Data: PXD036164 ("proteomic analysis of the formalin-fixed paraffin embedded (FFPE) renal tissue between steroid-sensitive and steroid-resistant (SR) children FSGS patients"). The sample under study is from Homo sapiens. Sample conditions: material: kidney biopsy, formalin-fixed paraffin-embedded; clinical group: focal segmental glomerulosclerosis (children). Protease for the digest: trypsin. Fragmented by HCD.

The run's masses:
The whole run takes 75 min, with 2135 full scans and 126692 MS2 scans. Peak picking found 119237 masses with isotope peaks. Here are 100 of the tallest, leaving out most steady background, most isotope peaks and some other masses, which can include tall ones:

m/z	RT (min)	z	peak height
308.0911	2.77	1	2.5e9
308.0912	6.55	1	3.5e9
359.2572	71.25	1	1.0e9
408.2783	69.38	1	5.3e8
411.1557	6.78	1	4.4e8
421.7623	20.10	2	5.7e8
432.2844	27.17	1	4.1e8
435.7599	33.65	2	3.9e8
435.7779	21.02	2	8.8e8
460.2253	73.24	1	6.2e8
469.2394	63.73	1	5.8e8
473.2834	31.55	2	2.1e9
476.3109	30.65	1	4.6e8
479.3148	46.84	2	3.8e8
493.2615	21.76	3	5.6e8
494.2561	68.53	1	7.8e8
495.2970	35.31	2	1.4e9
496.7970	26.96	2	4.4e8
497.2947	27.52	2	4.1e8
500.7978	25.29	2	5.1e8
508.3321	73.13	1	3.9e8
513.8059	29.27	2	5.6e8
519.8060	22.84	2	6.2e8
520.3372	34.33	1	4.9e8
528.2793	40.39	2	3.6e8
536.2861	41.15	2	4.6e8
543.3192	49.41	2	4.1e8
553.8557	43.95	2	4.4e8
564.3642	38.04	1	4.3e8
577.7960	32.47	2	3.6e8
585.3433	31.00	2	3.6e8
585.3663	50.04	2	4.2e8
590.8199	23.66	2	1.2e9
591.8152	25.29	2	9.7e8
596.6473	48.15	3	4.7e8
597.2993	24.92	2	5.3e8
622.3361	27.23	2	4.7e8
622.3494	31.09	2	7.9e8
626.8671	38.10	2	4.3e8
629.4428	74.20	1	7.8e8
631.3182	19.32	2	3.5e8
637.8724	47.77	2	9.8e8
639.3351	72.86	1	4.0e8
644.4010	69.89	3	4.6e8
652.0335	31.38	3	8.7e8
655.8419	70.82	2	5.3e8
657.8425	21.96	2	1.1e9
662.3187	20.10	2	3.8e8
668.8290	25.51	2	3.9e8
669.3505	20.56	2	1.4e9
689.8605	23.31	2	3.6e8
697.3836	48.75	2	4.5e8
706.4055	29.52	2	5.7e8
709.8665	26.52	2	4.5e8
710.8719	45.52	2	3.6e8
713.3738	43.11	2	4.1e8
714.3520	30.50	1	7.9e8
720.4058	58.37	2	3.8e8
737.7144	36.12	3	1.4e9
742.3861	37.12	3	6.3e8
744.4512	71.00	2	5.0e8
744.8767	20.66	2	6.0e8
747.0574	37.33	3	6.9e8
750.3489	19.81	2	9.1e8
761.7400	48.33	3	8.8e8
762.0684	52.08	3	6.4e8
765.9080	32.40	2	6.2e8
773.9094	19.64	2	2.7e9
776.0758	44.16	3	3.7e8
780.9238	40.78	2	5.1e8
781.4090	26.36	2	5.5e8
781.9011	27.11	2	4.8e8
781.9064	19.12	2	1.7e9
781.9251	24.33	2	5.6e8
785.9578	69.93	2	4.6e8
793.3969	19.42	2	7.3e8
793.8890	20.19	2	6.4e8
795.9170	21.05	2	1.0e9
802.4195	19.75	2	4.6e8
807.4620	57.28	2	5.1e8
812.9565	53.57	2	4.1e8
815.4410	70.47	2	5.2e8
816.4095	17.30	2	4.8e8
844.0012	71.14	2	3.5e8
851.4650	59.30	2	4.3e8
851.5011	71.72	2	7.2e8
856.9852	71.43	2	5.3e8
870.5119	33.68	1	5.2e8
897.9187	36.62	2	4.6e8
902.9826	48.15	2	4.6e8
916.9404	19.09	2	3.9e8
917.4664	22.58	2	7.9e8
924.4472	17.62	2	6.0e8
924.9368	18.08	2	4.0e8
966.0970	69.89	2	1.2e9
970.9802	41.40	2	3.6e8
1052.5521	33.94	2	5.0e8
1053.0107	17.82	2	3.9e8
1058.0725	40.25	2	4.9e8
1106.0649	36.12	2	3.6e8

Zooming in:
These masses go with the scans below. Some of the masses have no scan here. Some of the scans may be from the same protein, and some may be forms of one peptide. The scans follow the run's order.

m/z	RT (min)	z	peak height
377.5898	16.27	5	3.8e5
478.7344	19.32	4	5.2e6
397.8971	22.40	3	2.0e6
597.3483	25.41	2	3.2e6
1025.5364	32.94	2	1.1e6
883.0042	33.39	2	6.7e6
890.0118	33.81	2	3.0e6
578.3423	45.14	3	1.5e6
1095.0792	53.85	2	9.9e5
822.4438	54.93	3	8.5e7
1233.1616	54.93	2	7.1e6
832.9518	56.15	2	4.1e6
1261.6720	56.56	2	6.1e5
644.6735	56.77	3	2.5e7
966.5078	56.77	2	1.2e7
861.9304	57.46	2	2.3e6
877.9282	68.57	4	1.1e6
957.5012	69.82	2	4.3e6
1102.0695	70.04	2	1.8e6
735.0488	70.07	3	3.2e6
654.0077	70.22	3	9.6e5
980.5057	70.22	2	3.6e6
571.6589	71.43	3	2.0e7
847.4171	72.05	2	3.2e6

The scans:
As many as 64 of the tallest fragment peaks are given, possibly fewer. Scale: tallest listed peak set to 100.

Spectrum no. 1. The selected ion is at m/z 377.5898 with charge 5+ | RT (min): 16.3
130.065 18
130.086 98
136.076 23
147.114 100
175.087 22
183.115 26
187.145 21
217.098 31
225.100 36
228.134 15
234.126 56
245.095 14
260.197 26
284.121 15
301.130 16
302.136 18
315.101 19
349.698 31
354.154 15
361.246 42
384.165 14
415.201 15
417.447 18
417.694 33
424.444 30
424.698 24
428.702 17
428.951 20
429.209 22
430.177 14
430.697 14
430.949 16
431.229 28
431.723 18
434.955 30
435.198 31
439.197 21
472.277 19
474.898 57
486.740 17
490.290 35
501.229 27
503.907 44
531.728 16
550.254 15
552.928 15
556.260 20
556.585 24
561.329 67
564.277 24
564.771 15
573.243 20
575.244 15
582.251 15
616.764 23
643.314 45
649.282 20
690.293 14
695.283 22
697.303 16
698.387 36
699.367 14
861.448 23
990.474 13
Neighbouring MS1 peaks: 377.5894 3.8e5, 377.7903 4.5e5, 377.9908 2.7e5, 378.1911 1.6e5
Fragment assignments:
  147.114 y1
  130.086 y1-NH3
  561.329 y5
  474.898 y12³⁺
  643.314 y11²⁺
  503.907 y13³⁺
  361.246 y3
  698.387 y6
  225.100 internal SH
  490.290 y4
  349.698 y6²⁺
  431.229 y7²⁺
  260.197 y2
  564.277 y9²⁺
  861.448 y7
  136.076 Imm-Y
  429.209 y11³⁺
  439.197 b8-NH3²⁺
  472.277 y4-H2O
  302.136 internal AET
  486.740 y8-H2O²⁺
  301.130 internal YH
  228.134 b2
  552.928 y14³⁺
  990.474 y8
Peptide call: LNFSHGTHEYHAETIK - 0.99
From: Pyruvate kinase PKM (PKM, P14618)

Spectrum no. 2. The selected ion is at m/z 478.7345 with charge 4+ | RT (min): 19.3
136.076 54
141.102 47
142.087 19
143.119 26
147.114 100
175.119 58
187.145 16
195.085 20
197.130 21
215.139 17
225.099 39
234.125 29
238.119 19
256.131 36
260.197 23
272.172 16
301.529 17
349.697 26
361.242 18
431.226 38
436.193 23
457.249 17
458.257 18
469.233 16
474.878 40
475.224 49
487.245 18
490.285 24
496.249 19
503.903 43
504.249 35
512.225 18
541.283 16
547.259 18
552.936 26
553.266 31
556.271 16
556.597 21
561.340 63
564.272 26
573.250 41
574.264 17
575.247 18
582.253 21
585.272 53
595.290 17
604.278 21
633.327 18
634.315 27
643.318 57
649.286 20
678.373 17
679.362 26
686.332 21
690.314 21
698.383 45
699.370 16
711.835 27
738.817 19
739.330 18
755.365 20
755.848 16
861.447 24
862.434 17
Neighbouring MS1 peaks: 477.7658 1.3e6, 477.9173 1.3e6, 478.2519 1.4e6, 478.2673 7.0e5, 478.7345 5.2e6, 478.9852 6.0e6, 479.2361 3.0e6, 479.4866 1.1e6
Relative to scan 1, the neutral mass is about 28.00 Da heavier. The peaks in common include scan 1's y6, y6²⁺, y7, y7²⁺, y9²⁺, y11²⁺, y13³⁺ and y14³⁺. Moved by the same mass: scan 1's b2 to 256.131.
Fragment assignments:
  147.114 y1
  643.318 y11²⁺
  136.076 Imm-Y
  698.383 y6
  503.903 y13³⁺
  474.878 b12³⁺
  431.226 y7²⁺
  256.131 b2
  553.266 y14³⁺+i
  711.835 y12²⁺
  634.315 y11-H2O²⁺
  552.936 y14³⁺
  564.272 y9²⁺
  349.697 y6²⁺
  490.285 y4
  861.447 y7
  260.197 y2
  755.365 y13²⁺
  142.087 b1
  238.119 b2-H2O
  361.242 y3
Peptide call: [Formyl]-LNFSHGTHEYHAETIK - 0.80
From: Pyruvate kinase PKM (PKM, P14618), if the peptide is right

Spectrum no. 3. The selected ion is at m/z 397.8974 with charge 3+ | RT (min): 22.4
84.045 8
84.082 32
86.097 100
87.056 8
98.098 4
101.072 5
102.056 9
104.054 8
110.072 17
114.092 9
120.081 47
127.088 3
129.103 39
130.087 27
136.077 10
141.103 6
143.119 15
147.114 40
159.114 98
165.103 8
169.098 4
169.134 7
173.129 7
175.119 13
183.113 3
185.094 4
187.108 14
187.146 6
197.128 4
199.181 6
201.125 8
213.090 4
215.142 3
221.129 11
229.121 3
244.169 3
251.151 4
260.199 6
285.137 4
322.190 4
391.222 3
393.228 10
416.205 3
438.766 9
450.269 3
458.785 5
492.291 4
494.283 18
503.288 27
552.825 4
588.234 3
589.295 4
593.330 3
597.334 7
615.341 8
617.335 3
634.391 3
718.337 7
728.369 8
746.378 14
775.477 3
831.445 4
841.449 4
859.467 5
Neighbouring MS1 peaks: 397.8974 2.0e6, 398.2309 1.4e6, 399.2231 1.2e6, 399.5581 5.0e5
Fragment assignments:
  86.097 Imm-L/I
  159.114 a2
  147.114 y1
  129.103 y1-H2O
  84.082 Imm-K-NH3
  503.288 y8²⁺
  130.087 y1-NH3
  494.283 y8-H2O²⁺
  187.108 b2
  102.056 Imm-E
  438.766 y7²⁺
  84.045 Imm-E-H2O
  201.125 internal VE-CO
  104.054 Imm-M
  187.146 internal TL-CO
  260.199 y2
  169.098 b2-H2O
  197.128 internal TL-H2O
  552.825 y9²⁺
  775.477 y6
  229.121 internal VE
  215.142 internal TL
Peptide call: SVETLK[Methyl]EMIK - 0.60; alternatively SVETLKE[Methyl]MIK - 0.25
The doubt is over which residue is modified.
From: Pyruvate kinase PKM (PKM, P14618)

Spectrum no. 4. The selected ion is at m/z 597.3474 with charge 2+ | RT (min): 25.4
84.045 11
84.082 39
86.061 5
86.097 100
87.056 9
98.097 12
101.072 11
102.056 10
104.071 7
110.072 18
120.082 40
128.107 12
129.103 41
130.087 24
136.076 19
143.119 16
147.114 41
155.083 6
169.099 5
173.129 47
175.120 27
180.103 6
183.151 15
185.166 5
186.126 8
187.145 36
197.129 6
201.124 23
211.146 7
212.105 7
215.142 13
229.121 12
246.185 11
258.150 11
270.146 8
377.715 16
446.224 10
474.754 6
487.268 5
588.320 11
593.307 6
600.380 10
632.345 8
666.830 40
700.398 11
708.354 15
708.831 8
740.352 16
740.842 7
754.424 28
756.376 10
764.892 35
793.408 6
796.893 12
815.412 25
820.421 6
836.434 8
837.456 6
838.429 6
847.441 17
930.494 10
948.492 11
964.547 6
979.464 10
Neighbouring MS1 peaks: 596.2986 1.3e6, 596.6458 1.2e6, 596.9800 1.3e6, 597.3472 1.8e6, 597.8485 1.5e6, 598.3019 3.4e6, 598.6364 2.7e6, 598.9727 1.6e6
Fragment assignments: no ion series assigned
Peptide call: no peptide assigned

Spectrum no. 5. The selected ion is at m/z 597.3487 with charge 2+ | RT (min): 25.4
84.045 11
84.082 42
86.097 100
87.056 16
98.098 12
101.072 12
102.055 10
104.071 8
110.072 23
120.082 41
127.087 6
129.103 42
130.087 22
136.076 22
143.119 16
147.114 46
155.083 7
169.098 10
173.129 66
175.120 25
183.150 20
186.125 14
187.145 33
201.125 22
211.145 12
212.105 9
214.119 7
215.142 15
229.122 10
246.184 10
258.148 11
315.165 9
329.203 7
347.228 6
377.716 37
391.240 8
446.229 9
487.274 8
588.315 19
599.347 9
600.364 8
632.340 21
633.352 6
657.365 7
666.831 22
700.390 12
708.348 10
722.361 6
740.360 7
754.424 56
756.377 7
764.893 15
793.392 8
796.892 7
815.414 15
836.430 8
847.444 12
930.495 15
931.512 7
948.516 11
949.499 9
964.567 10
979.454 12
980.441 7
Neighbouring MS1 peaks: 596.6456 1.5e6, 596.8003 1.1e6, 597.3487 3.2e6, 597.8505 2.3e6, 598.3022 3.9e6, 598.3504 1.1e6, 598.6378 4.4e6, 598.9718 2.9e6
Fragment assignments:
  86.097 Imm-L/I
  147.114 y1
  84.082 Imm-K-NH3
  129.103 y1-H2O
  120.082 Imm-F
  130.087 y1-NH3
  930.495 b8-H2O
  700.390 b6
  847.444 b7
  84.045 Imm-E-H2O
  258.148 b2
  948.516 b8
  102.055 Imm-E
  246.184 y2
  599.347 b5
  347.228 y3
Peptide call: K[Methyl]DVLETFTVK - 0.85
From: CD9 antigen (CD9, P21926)

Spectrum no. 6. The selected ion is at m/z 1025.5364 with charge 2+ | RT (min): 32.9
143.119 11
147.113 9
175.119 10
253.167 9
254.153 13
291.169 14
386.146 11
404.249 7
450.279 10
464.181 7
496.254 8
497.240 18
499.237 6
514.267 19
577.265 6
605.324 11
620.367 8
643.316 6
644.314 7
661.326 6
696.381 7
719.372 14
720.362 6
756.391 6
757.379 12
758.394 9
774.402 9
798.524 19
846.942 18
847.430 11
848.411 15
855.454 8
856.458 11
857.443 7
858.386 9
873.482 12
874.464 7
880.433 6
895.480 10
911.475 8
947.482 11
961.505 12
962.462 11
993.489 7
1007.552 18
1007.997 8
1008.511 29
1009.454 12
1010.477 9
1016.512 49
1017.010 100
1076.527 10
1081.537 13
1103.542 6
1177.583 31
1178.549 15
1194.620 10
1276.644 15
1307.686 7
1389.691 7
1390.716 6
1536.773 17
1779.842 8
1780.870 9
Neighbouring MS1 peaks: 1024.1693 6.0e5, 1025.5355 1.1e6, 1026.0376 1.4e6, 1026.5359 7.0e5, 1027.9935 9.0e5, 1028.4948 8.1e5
Fragment assignments:
  1017.010 precursor-NH3²⁺
  1016.512 precursor-H2O²⁺
  1177.583 y12
  514.267 b5
  497.240 b5-NH3
  1536.773 y15
  1276.644 y13
  848.411 y9
  291.169 y3
  719.372 y8
  254.153 b2-NH3
  873.482 b8
  961.505 y19²⁺
  757.379 b7-NH3
  856.458 b8-NH3
  947.482 y10
  605.324 y7
  1076.527 y11
  147.113 y1
  253.167 b2-H2O
  774.402 b7
  1779.842 y18
  496.254 b5-H2O
  644.314 b6-NH3
  404.249 y4
  661.326 b6
  643.316 b6-H2O
  756.391 b7-H2O
  880.433 b17²⁺
Peptide call: QK[Methyl]GADFLVTEVENGGSLGSK - 0.90
From: Pyruvate kinase PKM (PKM, P14618)

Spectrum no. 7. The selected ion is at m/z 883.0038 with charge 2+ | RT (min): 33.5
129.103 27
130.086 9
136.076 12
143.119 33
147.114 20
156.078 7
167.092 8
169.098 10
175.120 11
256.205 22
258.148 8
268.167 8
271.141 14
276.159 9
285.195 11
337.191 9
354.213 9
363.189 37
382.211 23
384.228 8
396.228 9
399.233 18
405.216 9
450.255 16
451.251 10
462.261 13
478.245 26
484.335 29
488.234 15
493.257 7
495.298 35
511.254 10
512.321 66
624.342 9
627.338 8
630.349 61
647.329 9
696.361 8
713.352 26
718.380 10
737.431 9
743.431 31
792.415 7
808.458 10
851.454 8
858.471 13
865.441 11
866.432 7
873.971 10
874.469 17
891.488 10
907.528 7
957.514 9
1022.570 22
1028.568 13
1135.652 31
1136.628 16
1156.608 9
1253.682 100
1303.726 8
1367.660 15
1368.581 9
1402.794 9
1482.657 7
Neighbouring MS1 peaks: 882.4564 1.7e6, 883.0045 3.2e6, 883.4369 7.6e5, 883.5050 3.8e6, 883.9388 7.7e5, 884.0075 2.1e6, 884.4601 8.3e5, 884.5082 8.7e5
Fragment assignments:
  1253.682 y13
  512.321 b5
  630.349 y6
  363.189 y3
  495.298 b5-NH3
  743.431 y7
  1135.652 b12
  129.103 y1-H2O
  382.211 b4-NH3
  1022.570 b11
  147.114 y1
  399.233 b4
  874.469 precursor-NH3²⁺
  271.141 internal GVN
  1028.568 y10
  462.261 y4
  858.471 y8
  285.195 b3
  169.098 b2-NH3
  808.458 b9
  511.254 internal PGAAVD
  130.086 y1-NH3
  957.514 y9
  737.431 b8
  396.228 b9-NH3²⁺
  276.159 y2
  1402.794 b15
  1156.608 y12
  1303.726 b14
  384.228 internal GVNL
  268.167 b3-NH3
  258.148 y2-H2O
  627.338 y13²⁺
  907.528 b10
Peptide call: KGVNLPGAAVDLPAVSEK - 0.99
From: Pyruvate kinase PKM (PKM, P14618)

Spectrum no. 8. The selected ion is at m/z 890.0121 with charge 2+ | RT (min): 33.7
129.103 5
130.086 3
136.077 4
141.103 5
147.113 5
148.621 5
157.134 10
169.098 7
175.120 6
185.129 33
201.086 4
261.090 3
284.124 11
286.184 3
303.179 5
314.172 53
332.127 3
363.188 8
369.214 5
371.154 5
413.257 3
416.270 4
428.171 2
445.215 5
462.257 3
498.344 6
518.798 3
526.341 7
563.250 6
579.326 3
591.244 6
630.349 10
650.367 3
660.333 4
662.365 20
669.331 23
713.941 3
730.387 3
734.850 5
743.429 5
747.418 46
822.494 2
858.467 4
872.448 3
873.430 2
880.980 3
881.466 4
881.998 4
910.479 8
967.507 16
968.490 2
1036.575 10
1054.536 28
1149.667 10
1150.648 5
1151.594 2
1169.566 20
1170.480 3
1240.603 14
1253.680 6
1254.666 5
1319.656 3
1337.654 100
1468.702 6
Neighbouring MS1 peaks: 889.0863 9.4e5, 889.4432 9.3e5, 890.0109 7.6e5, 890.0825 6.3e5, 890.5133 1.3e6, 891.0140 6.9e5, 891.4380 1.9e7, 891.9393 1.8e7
Fragment assignments:
  1036.575 b11
  1149.667 b12
  630.349 y6
  363.188 y3
  526.341 b5
  498.344 a5
  1253.680 y13
  147.113 y1
  129.103 y1-H2O
  743.429 y7
  858.467 y8
  462.257 y4
  518.798 b11²⁺
  130.086 y1-NH3
  650.367 b14-H2O²⁺
  413.257 b4
  822.494 b9
Peptide call: K[Methyl]GVNLPGAAVDLPAVSEK - 0.25
From: Pyruvate kinase PKM (PKM, P14618), if the peptide is right

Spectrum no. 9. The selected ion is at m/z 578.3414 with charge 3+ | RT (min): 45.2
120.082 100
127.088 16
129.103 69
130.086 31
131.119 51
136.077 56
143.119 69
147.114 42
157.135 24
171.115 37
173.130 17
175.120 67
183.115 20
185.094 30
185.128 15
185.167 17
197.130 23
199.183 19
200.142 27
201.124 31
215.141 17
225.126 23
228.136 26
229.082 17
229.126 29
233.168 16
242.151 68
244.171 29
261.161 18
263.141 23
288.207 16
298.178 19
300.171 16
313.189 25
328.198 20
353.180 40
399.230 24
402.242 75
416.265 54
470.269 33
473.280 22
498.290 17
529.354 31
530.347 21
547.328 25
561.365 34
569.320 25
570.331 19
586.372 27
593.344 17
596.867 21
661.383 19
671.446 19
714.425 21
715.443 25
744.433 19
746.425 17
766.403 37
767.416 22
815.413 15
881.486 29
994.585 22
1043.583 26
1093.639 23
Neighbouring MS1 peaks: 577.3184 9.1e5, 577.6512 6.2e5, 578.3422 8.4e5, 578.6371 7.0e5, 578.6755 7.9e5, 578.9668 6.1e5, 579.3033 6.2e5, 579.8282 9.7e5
Fragment assignments:
  402.242 y4
  129.103 y1-H2O
  242.151 b2
  147.114 y1
  130.086 y1-NH3
  881.486 y8
  228.136 y5-H2O²⁺
  569.320 y6-NH3
  547.328 y10²⁺
  313.189 b3
  1093.639 y10
  225.126 b2-NH3
  473.280 y5
  994.585 y9
  596.867 y11²⁺
  661.383 y12²⁺
  746.425 y14²⁺
Peptide call: LQAVEVVITH[Carbamidomethyl]LAPGTK - 0.70
From: Calcium-regulated heat-stable protein 1 (CARHSP1, Q9Y2V2), if the peptide is right

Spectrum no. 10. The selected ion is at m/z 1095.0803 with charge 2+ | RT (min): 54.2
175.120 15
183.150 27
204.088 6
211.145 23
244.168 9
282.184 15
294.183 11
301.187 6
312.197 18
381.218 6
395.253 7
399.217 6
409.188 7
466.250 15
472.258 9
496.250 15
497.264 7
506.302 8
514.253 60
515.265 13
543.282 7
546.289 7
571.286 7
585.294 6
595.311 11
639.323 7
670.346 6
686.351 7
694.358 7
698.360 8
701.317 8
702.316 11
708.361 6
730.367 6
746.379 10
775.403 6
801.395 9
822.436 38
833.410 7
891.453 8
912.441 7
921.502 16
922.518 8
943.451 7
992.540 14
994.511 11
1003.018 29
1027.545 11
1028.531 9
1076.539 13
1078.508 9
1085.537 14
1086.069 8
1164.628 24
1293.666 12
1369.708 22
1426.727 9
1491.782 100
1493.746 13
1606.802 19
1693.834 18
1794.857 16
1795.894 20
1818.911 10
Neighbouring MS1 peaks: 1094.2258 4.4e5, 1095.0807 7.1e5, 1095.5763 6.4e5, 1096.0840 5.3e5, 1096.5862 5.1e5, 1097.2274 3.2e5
Fragment assignments:
  1491.782 y15
  514.253 internal PITSD
  822.436 y8
  1003.018 y20²⁺
  183.150 internal PI-CO
  1164.628 y12
  211.145 internal PI
  1606.802 y16
  1693.834 y17
  1794.857 y18
  921.502 y9
  282.184 b3
  992.540 y10
  1293.666 y13
  294.183 y2
  595.311 y5
  994.511 y20-NH3²⁺
  746.379 y15²⁺
  1086.069 precursor-H2O²⁺
  698.360 b7
  381.218 y3
Peptide call: LAPITSDPTEATAVGAVE[Methyl]ASFK - 0.85
From: Pyruvate kinase PKM (PKM, P14618)

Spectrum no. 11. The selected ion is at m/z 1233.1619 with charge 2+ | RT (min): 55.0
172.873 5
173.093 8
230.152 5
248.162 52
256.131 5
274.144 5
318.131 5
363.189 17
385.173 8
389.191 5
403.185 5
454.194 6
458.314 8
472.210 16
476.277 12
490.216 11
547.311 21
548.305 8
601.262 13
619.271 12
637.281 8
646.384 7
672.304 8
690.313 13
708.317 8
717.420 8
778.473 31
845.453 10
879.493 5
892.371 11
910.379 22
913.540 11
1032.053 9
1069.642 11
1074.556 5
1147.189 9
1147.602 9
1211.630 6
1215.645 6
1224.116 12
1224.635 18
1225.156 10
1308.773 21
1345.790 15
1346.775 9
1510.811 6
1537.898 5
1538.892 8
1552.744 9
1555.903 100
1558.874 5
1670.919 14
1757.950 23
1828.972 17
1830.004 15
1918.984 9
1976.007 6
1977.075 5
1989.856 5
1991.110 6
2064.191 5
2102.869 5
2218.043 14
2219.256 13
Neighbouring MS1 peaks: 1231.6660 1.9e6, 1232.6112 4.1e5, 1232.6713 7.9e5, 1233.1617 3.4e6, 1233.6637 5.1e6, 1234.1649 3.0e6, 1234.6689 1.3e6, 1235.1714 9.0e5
Fragment assignments:
  1555.903 y14
  248.162 y2
  778.473 y14²⁺
  1757.950 y16
  910.379 b9
  547.311 y5
  1224.635 precursor-NH3²⁺
  363.189 y3
  472.210 b5-H2O
  1345.790 y12
  1670.919 y15
  690.313 b7-H2O
  619.271 b6-H2O
  476.277 y4
  1069.642 y10
  892.371 b9-H2O
  490.216 b5
  913.540 y9
  1032.053 y19²⁺
  1918.984 b18
  1552.744 b14
  717.420 y7
  173.093 b2
  708.317 b7
  385.173 b4-H2O
  637.281 b6
  1538.892 y14-NH3
  646.384 y6
  318.131 internal TES
  274.144 b3
  403.185 b4
  230.152 y2-H2O
  256.131 b3-H2O
  879.493 y16²⁺
  1537.898 y14-H2O
Peptide call: TATESFASDPILYRPVAVALDTK - 0.99
From: Pyruvate kinase PKM (PKM, P14618)

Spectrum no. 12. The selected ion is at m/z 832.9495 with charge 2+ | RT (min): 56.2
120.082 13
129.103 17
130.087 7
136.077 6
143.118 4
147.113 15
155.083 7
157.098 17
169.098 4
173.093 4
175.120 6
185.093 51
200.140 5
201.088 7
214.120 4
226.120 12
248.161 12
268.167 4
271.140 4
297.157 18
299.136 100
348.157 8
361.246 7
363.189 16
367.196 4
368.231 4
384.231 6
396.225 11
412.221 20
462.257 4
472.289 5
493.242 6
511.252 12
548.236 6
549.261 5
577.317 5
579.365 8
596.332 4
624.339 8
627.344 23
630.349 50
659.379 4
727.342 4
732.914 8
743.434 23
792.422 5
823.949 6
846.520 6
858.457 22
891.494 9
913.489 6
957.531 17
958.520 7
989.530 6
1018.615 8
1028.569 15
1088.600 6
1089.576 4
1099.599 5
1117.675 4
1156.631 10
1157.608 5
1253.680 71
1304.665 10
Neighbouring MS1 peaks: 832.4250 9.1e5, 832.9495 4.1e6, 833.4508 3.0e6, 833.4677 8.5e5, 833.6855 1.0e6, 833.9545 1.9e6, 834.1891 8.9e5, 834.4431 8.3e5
Compared with scan 7, this peptide measures about 100.11 Da lighter. Shared peaks include that scan's y6, y7, y8, y9, y10, y12, y13 and y13²⁺. Shifted by that mass: that scan's b3 to 185.093 (b2 here), b5 to 412.221 (b4 here).
Fragment assignments:
  299.136 b3
  1253.680 y13
  185.093 b2
  630.349 y6
  743.434 y7
  627.344 y13²⁺
  858.457 y8
  412.221 b4
  297.157 internal PGAA
  957.531 y9
  157.098 a2
  129.103 y1-H2O
  363.189 y3
  1028.569 y10
  147.113 y1
  226.120 internal PGA
  511.252 internal PGAAVD
  396.225 internal PGAAV
  1156.631 y12
  155.083 internal PG
  130.087 y1-NH3
  823.949 precursor-H2O²⁺
  1099.599 y11
  169.098 internal PA
  271.140 a3
  214.120 internal VN
  268.167 internal LPG
  462.257 y4
Peptide call: [Formyl]-GVNLPGAAVDLPAVSEK - 0.85
From: Pyruvate kinase PKM (PKM, P14618)

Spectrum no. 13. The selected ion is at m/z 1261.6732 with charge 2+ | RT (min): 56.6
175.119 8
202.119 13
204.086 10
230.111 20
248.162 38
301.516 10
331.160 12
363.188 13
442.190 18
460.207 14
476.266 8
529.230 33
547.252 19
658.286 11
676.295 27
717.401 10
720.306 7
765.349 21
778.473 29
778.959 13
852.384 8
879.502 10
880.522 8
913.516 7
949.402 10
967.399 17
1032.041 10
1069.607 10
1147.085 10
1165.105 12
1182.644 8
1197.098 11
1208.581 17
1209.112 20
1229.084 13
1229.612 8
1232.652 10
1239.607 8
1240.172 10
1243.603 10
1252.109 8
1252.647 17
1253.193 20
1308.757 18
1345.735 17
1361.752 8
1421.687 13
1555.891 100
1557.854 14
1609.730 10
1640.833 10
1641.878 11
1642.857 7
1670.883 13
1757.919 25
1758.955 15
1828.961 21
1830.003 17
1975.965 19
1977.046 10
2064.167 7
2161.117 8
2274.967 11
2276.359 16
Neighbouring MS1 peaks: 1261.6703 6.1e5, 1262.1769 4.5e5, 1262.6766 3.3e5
Relative to scan 11, this peptide measures about 57.02 Da heavier. The peaks in common include scan 11's y2, y3, y4, y14, y14²⁺ and y16²⁺. Moved by the same mass: that scan's b2 to 230.111, b3 to 331.160, b4 to 460.207, b7 to 765.349, b9 to 967.399.
Fragment assignments:
  1555.891 y14
  248.162 y2
  529.230 b5-H2O
  778.473 y14²⁺
  676.295 b6-H2O
  765.349 b7
  230.111 b2
  442.190 b4-H2O
  1252.647 precursor-H2O²⁺
  967.399 b9
  460.207 b4
  363.188 y3
  202.119 a2
  331.160 b3
  1147.085 y21²⁺
  717.401 y7
  879.502 y16²⁺
  949.402 b9-H2O
  852.384 b8
  1182.644 y22²⁺
  476.266 y4
Peptide call: [Carbamidomethyl]-TATESFASDPILYRPVAVALDTK - 0.90
From: Pyruvate kinase PKM (PKM, P14618)

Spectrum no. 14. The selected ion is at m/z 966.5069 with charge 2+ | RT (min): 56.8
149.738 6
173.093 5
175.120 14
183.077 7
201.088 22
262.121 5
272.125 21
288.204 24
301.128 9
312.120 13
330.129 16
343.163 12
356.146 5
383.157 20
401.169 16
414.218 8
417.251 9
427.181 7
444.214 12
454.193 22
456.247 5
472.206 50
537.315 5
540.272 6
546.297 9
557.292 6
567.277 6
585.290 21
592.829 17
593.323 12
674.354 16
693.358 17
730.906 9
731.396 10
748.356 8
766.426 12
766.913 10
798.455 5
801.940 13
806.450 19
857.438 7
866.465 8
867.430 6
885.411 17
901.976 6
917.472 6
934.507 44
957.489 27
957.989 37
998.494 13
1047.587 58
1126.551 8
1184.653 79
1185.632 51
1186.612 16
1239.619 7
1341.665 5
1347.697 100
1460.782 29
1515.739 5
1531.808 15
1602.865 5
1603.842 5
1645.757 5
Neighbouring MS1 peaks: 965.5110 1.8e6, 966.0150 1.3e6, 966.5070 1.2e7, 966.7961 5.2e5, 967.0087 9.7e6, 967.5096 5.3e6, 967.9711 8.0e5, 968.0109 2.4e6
Fragment assignments:
  1347.697 y10
  1184.653 y9
  1047.587 y8
  472.206 b5
  934.507 y7
  957.989 precursor-NH3²⁺
  1460.782 y11
  957.489 precursor-H2O²⁺
  288.204 y2
  201.088 b2
  454.193 b5-H2O
  585.290 b6
  272.125 internal AEA
  383.157 b4-H2O
  806.450 y6
  885.411 b8
  693.358 y5
  592.829 y9²⁺
  330.129 b3
  401.169 b4
  674.354 y10²⁺
  1531.808 y12
  175.120 y1
  312.120 b3-H2O
  801.940 y13²⁺
  998.494 b9
  766.426 y12²⁺
  343.163 internal AEAA
  730.906 y11²⁺
  417.251 y3
  301.128 internal YH
  546.297 y4
  1126.551 b10
  414.218 internal IYH
  748.356 b7
  866.465 y14²⁺
  183.077 b2-H2O
  857.438 y14-H2O²⁺
  1239.619 b11
  567.277 b6-H2O
  917.472 y7-NH3
  557.292 a6
  901.976 y15²⁺
  1602.865 y13
  173.093 a2
  1515.739 b13
Peptide call: EAEAAIYHLQLFEELR - 0.99
From: Pyruvate kinase PKM (PKM, P14618)

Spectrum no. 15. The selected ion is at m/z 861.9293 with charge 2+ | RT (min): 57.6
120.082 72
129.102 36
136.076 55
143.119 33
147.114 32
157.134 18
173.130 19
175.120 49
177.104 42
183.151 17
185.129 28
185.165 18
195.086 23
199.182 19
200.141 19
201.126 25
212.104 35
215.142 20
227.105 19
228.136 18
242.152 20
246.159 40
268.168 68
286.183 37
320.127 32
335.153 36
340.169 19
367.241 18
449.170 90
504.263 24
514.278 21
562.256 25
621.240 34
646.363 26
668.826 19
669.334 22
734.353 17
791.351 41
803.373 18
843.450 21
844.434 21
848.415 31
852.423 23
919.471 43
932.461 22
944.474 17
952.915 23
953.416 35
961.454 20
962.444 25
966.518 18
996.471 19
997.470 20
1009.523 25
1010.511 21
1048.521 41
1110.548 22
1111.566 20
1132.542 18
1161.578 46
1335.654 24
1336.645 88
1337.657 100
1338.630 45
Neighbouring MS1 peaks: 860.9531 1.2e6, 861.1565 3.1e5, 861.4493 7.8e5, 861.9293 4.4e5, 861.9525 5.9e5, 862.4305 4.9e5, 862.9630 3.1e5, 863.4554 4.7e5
Fragment assignments:
  449.170 b3
  120.082 Imm-F
  175.120 y1
  1161.578 y11
  919.471 y9
  177.104 a1
  1048.521 y10
  246.159 y2
  320.127 b2
  848.415 y8
  646.363 y6
  562.256 b4
  962.444 b8
Peptide call: [Carbamidomethyl]-FDEILEASDGIMVAR - 0.70
From: Pyruvate kinase PKM (PKM, P14618), if the peptide is right

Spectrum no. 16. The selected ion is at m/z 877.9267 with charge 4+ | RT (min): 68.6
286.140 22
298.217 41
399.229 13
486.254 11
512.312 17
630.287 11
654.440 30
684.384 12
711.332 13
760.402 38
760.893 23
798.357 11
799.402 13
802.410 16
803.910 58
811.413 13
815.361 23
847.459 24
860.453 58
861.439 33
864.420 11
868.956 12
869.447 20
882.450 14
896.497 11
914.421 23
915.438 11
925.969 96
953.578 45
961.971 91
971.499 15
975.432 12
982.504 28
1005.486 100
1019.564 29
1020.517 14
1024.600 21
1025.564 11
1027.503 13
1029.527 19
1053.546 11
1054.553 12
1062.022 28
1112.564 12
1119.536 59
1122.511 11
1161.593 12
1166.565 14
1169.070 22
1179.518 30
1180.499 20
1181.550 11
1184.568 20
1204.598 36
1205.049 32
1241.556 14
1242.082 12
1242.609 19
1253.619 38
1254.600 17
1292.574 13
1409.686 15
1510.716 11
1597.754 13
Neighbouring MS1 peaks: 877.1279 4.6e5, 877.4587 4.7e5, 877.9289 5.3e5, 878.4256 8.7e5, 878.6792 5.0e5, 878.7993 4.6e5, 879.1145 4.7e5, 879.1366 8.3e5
Fragment assignments:
  925.969 y17²⁺
  803.910 y15²⁺
  860.453 y16²⁺
  760.402 y14²⁺
  982.504 y18²⁺
  847.459 y7
  815.361 b9
  914.421 b10
  286.140 internal DVA
  1027.503 b11
  1181.550 b13-H2O
Peptide call: AEGSDVANAVLDGADC[Carbamidomethyl]IMLSGETAK[Methyl]GDYPLEAVR - 0.25; alternatively AEGSDVANAVLDGADC[Carbamidomethyl]IMLSGETAKGD[Methyl]YPLEAVR - 0.05; alternatively AEGSDVANAVLDGADC[Carbamidomethyl]IMLSGE[Methyl]TAKGDYPLEAVR - 0.05
The doubt is over which residue is modified.
From: Pyruvate kinase PKM (PKM, P14618), if the peptide is right

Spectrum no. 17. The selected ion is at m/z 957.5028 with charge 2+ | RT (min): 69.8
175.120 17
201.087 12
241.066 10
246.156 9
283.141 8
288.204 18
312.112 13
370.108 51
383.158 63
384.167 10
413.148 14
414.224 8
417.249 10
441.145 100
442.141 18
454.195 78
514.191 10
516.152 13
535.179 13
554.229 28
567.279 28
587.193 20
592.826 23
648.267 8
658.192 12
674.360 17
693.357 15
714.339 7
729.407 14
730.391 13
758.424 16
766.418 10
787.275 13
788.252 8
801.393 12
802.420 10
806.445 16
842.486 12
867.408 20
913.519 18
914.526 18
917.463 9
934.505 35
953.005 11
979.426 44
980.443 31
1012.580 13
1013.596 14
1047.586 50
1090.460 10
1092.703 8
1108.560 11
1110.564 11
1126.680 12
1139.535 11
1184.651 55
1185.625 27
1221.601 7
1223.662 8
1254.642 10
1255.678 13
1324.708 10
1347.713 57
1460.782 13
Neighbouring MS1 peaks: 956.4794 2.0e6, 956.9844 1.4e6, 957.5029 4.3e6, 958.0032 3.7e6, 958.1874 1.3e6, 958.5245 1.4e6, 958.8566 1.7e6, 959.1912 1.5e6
Against scan 14, this peptide measures about 18.01 Da lighter. Shared peaks include that scan's y7, y8, y9, y9²⁺, y10, y10²⁺, y11 and y12²⁺. Shifted by that mass: that scan's b4 to 383.158, b5 to 454.195, b6 to 567.279, b8 to 867.408, b10 to 1108.560.
Fragment assignments:
  454.195 b5
  383.158 b4
  1347.713 y10
  1184.651 y9
  1047.586 y8
  934.505 y7
  567.279 b6
  592.826 y9²⁺
  867.408 b8
  288.204 y2
  175.120 y1
  674.360 y10²⁺
  806.445 y6
  693.357 y5
  1460.782 y11
  201.087 b2
  1108.560 b10
  766.418 y12²⁺
  417.249 y3
Peptide call: EAE[Dehydrated]AAIYHLQLFEELR - 0.75; alternatively E[Dehydrated]AEAAIYHLQLFEELR - 0.10
The doubt is over which residue is modified.
From: Pyruvate kinase PKM (PKM, P14618)

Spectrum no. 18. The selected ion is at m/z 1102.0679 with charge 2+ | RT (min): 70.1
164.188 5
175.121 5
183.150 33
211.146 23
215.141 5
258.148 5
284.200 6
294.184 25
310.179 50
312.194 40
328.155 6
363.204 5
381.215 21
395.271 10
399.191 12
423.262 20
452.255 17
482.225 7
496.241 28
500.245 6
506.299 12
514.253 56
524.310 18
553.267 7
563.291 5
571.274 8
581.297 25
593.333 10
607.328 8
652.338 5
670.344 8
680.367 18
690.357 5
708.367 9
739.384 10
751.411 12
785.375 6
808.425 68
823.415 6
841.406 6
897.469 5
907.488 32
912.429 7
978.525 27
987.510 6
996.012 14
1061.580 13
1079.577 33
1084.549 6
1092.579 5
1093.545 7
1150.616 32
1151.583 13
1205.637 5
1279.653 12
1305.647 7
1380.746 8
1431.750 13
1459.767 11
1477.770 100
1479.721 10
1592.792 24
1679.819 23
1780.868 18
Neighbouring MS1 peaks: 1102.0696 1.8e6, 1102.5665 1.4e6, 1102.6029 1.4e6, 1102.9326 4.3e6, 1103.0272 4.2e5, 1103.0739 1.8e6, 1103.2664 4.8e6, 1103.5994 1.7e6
Fragment assignments:
  1477.770 y15
  808.425 y8
  514.253 internal PITSD
  310.179 b3
  312.194 internal PIT
  1079.577 y11
  183.150 internal PI-CO
  907.488 y9
  1150.616 y12
  978.525 y10
  581.297 y5
  294.184 y2
  1592.792 y16
  1679.819 y17
  211.146 internal PI
  381.215 y3
  423.262 b4
  680.367 y6
  524.310 b5
  1780.868 y18
  452.255 y4
  996.012 y20²⁺
  1061.580 y11-H2O
  506.299 b5-H2O
  399.191 internal PTEA
  1279.653 y13
  751.411 y7
  1459.767 y15-H2O
  593.333 b6-H2O
  739.384 y15²⁺
  708.367 b7-H2O
  571.274 internal PTEATA
  1093.545 precursor-NH3²⁺
  823.415 b8
  987.510 y20-NH3²⁺
  363.204 y3-H2O
  563.291 y5-H2O
  215.141 internal IT
Peptide call: [Formyl]-LAPITSDPTEATAVGAVEASFK - 0.85
From: Pyruvate kinase PKM (PKM, P14618)

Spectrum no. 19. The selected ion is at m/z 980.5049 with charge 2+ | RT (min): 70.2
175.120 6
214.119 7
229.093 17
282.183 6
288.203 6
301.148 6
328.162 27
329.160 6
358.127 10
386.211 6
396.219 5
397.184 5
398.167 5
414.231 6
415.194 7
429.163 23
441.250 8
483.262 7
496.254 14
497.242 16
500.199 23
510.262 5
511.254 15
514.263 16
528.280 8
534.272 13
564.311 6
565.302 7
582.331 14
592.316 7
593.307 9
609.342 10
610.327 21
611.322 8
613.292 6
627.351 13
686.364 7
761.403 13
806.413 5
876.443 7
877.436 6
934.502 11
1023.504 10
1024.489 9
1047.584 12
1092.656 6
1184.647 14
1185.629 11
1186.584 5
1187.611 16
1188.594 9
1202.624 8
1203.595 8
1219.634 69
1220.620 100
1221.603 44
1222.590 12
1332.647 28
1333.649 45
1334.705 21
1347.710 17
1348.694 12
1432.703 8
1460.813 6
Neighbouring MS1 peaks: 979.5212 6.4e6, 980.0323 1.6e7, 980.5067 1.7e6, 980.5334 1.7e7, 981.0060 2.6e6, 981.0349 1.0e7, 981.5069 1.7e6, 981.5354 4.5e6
Relative to scan 14, this peptide measures about 28.00 Da heavier. Recurring here: scan 14's y1, y2, y7, y8, y9, y10 and y11. Moved by the same mass: scan 14's b3 to 358.127, b4 to 429.163, b5 to 500.199, b6 to 613.292.
Fragment assignments:
  429.163 b4
  500.199 b5
  1347.710 y10
  1184.647 y9
  1047.584 y8
  934.502 y7
  358.127 b3
  528.280 y4-H2O
  613.292 b6
  1460.813 y11
  288.203 y2
  175.120 y1
Peptide call: [Formyl]-EAEAAIYHLQLFEELR - 0.90
From: Pyruvate kinase PKM (PKM, P14618)

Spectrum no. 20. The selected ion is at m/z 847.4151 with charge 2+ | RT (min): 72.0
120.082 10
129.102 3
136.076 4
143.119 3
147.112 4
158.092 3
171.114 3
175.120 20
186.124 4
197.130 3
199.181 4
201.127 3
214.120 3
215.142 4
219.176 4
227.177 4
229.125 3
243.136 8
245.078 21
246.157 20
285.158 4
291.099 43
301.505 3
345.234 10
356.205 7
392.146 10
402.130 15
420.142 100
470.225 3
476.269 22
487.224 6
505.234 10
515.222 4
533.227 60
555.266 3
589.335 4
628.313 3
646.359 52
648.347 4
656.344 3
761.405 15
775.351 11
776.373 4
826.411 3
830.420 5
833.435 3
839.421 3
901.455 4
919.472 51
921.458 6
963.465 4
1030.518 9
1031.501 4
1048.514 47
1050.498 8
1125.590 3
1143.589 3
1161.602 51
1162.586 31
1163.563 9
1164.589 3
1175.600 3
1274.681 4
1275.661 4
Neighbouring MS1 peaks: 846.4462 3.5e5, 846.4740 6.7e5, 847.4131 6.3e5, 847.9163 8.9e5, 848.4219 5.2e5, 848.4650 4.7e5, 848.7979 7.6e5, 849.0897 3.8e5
Fragment assignments:
  420.142 b3
  533.227 b4
  1161.602 y11
  919.472 y9
  1048.514 y10
  291.099 b2
  476.269 y4
  245.078 internal DE
  175.120 y1
  246.157 y2
  761.405 y7
  402.130 b3-H2O
  775.351 b6
  392.146 a3
  505.234 a4
  120.082 Imm-F
  243.136 internal EI
  830.420 y8-H2O
  1274.681 y12
  199.181 internal IL-CO
  901.455 y9-H2O
  215.142 internal EI-CO
  227.177 internal IL
  143.119 internal GI-CO
  1143.589 y11-H2O
  171.114 internal GI
  158.092 y1-NH3
Peptide call: [Formyl]-FDEILEASDGIMVAR - 0.85
From: Pyruvate kinase PKM (PKM, P14618)

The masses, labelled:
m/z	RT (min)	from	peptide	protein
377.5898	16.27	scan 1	LNFSHGTHEYHAETIK	PKM
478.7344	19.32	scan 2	[Formyl]-LNFSHGTHEYHAETIK (uncertain)	PKM, if the peptide is right
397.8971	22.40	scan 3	SVETLK[Methyl]EMIK (site uncertain)	PKM
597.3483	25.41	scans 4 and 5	K[Methyl]DVLETFTVK	CD9
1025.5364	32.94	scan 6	QK[Methyl]GADFLVTEVENGGSLGSK	PKM
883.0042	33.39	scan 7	KGVNLPGAAVDLPAVSEK	PKM
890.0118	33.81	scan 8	K[Methyl]GVNLPGAAVDLPAVSEK (only a guess)	PKM, if the peptide is right
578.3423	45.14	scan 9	LQAVEVVITH[Carbamidomethyl]LAPGTK (uncertain)	CARHSP1, if the peptide is right
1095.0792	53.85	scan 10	LAPITSDPTEATAVGAVE[Methyl]ASFK	PKM
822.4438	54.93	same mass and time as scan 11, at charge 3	TATESFASDPILYRPVAVALDTK	PKM
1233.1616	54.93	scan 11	TATESFASDPILYRPVAVALDTK	PKM
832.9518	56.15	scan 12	[Formyl]-GVNLPGAAVDLPAVSEK	PKM
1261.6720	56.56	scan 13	[Carbamidomethyl]-TATESFASDPILYRPVAVALDTK	PKM
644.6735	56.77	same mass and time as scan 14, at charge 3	EAEAAIYHLQLFEELR	PKM
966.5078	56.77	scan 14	EAEAAIYHLQLFEELR	PKM
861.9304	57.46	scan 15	[Carbamidomethyl]-FDEILEASDGIMVAR (uncertain)	PKM, if the peptide is right
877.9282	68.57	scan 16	AEGSDVANAVLDGADC[Carbamidomethyl]IMLSGETAK[Methyl]GDYPLEAVR (only a guess)	PKM, if the peptide is right
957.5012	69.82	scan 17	EAE[Dehydrated]AAIYHLQLFEELR (site uncertain)	PKM
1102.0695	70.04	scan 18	[Formyl]-LAPITSDPTEATAVGAVEASFK	PKM
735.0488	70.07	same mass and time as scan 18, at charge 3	[Formyl]-LAPITSDPTEATAVGAVEASFK	PKM
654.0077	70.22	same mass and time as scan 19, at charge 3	[Formyl]-EAEAAIYHLQLFEELR	PKM
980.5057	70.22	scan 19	[Formyl]-EAEAAIYHLQLFEELR	PKM
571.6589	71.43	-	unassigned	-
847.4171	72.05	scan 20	[Formyl]-FDEILEASDGIMVAR	PKM

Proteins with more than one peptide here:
- Scans 1, 3, 6, 7, 10, 11, 12, 13, 14, 17, 18, 19 and 20: 9 peptides of Pyruvate kinase PKM (PKM, P14618). These scans cover residues 57-66, 74-89, 93-115, 187-224, 280-294, 384-399 and 401-422 of its 531 residues. Scans 2, 8, 15 and 16 may belong here too.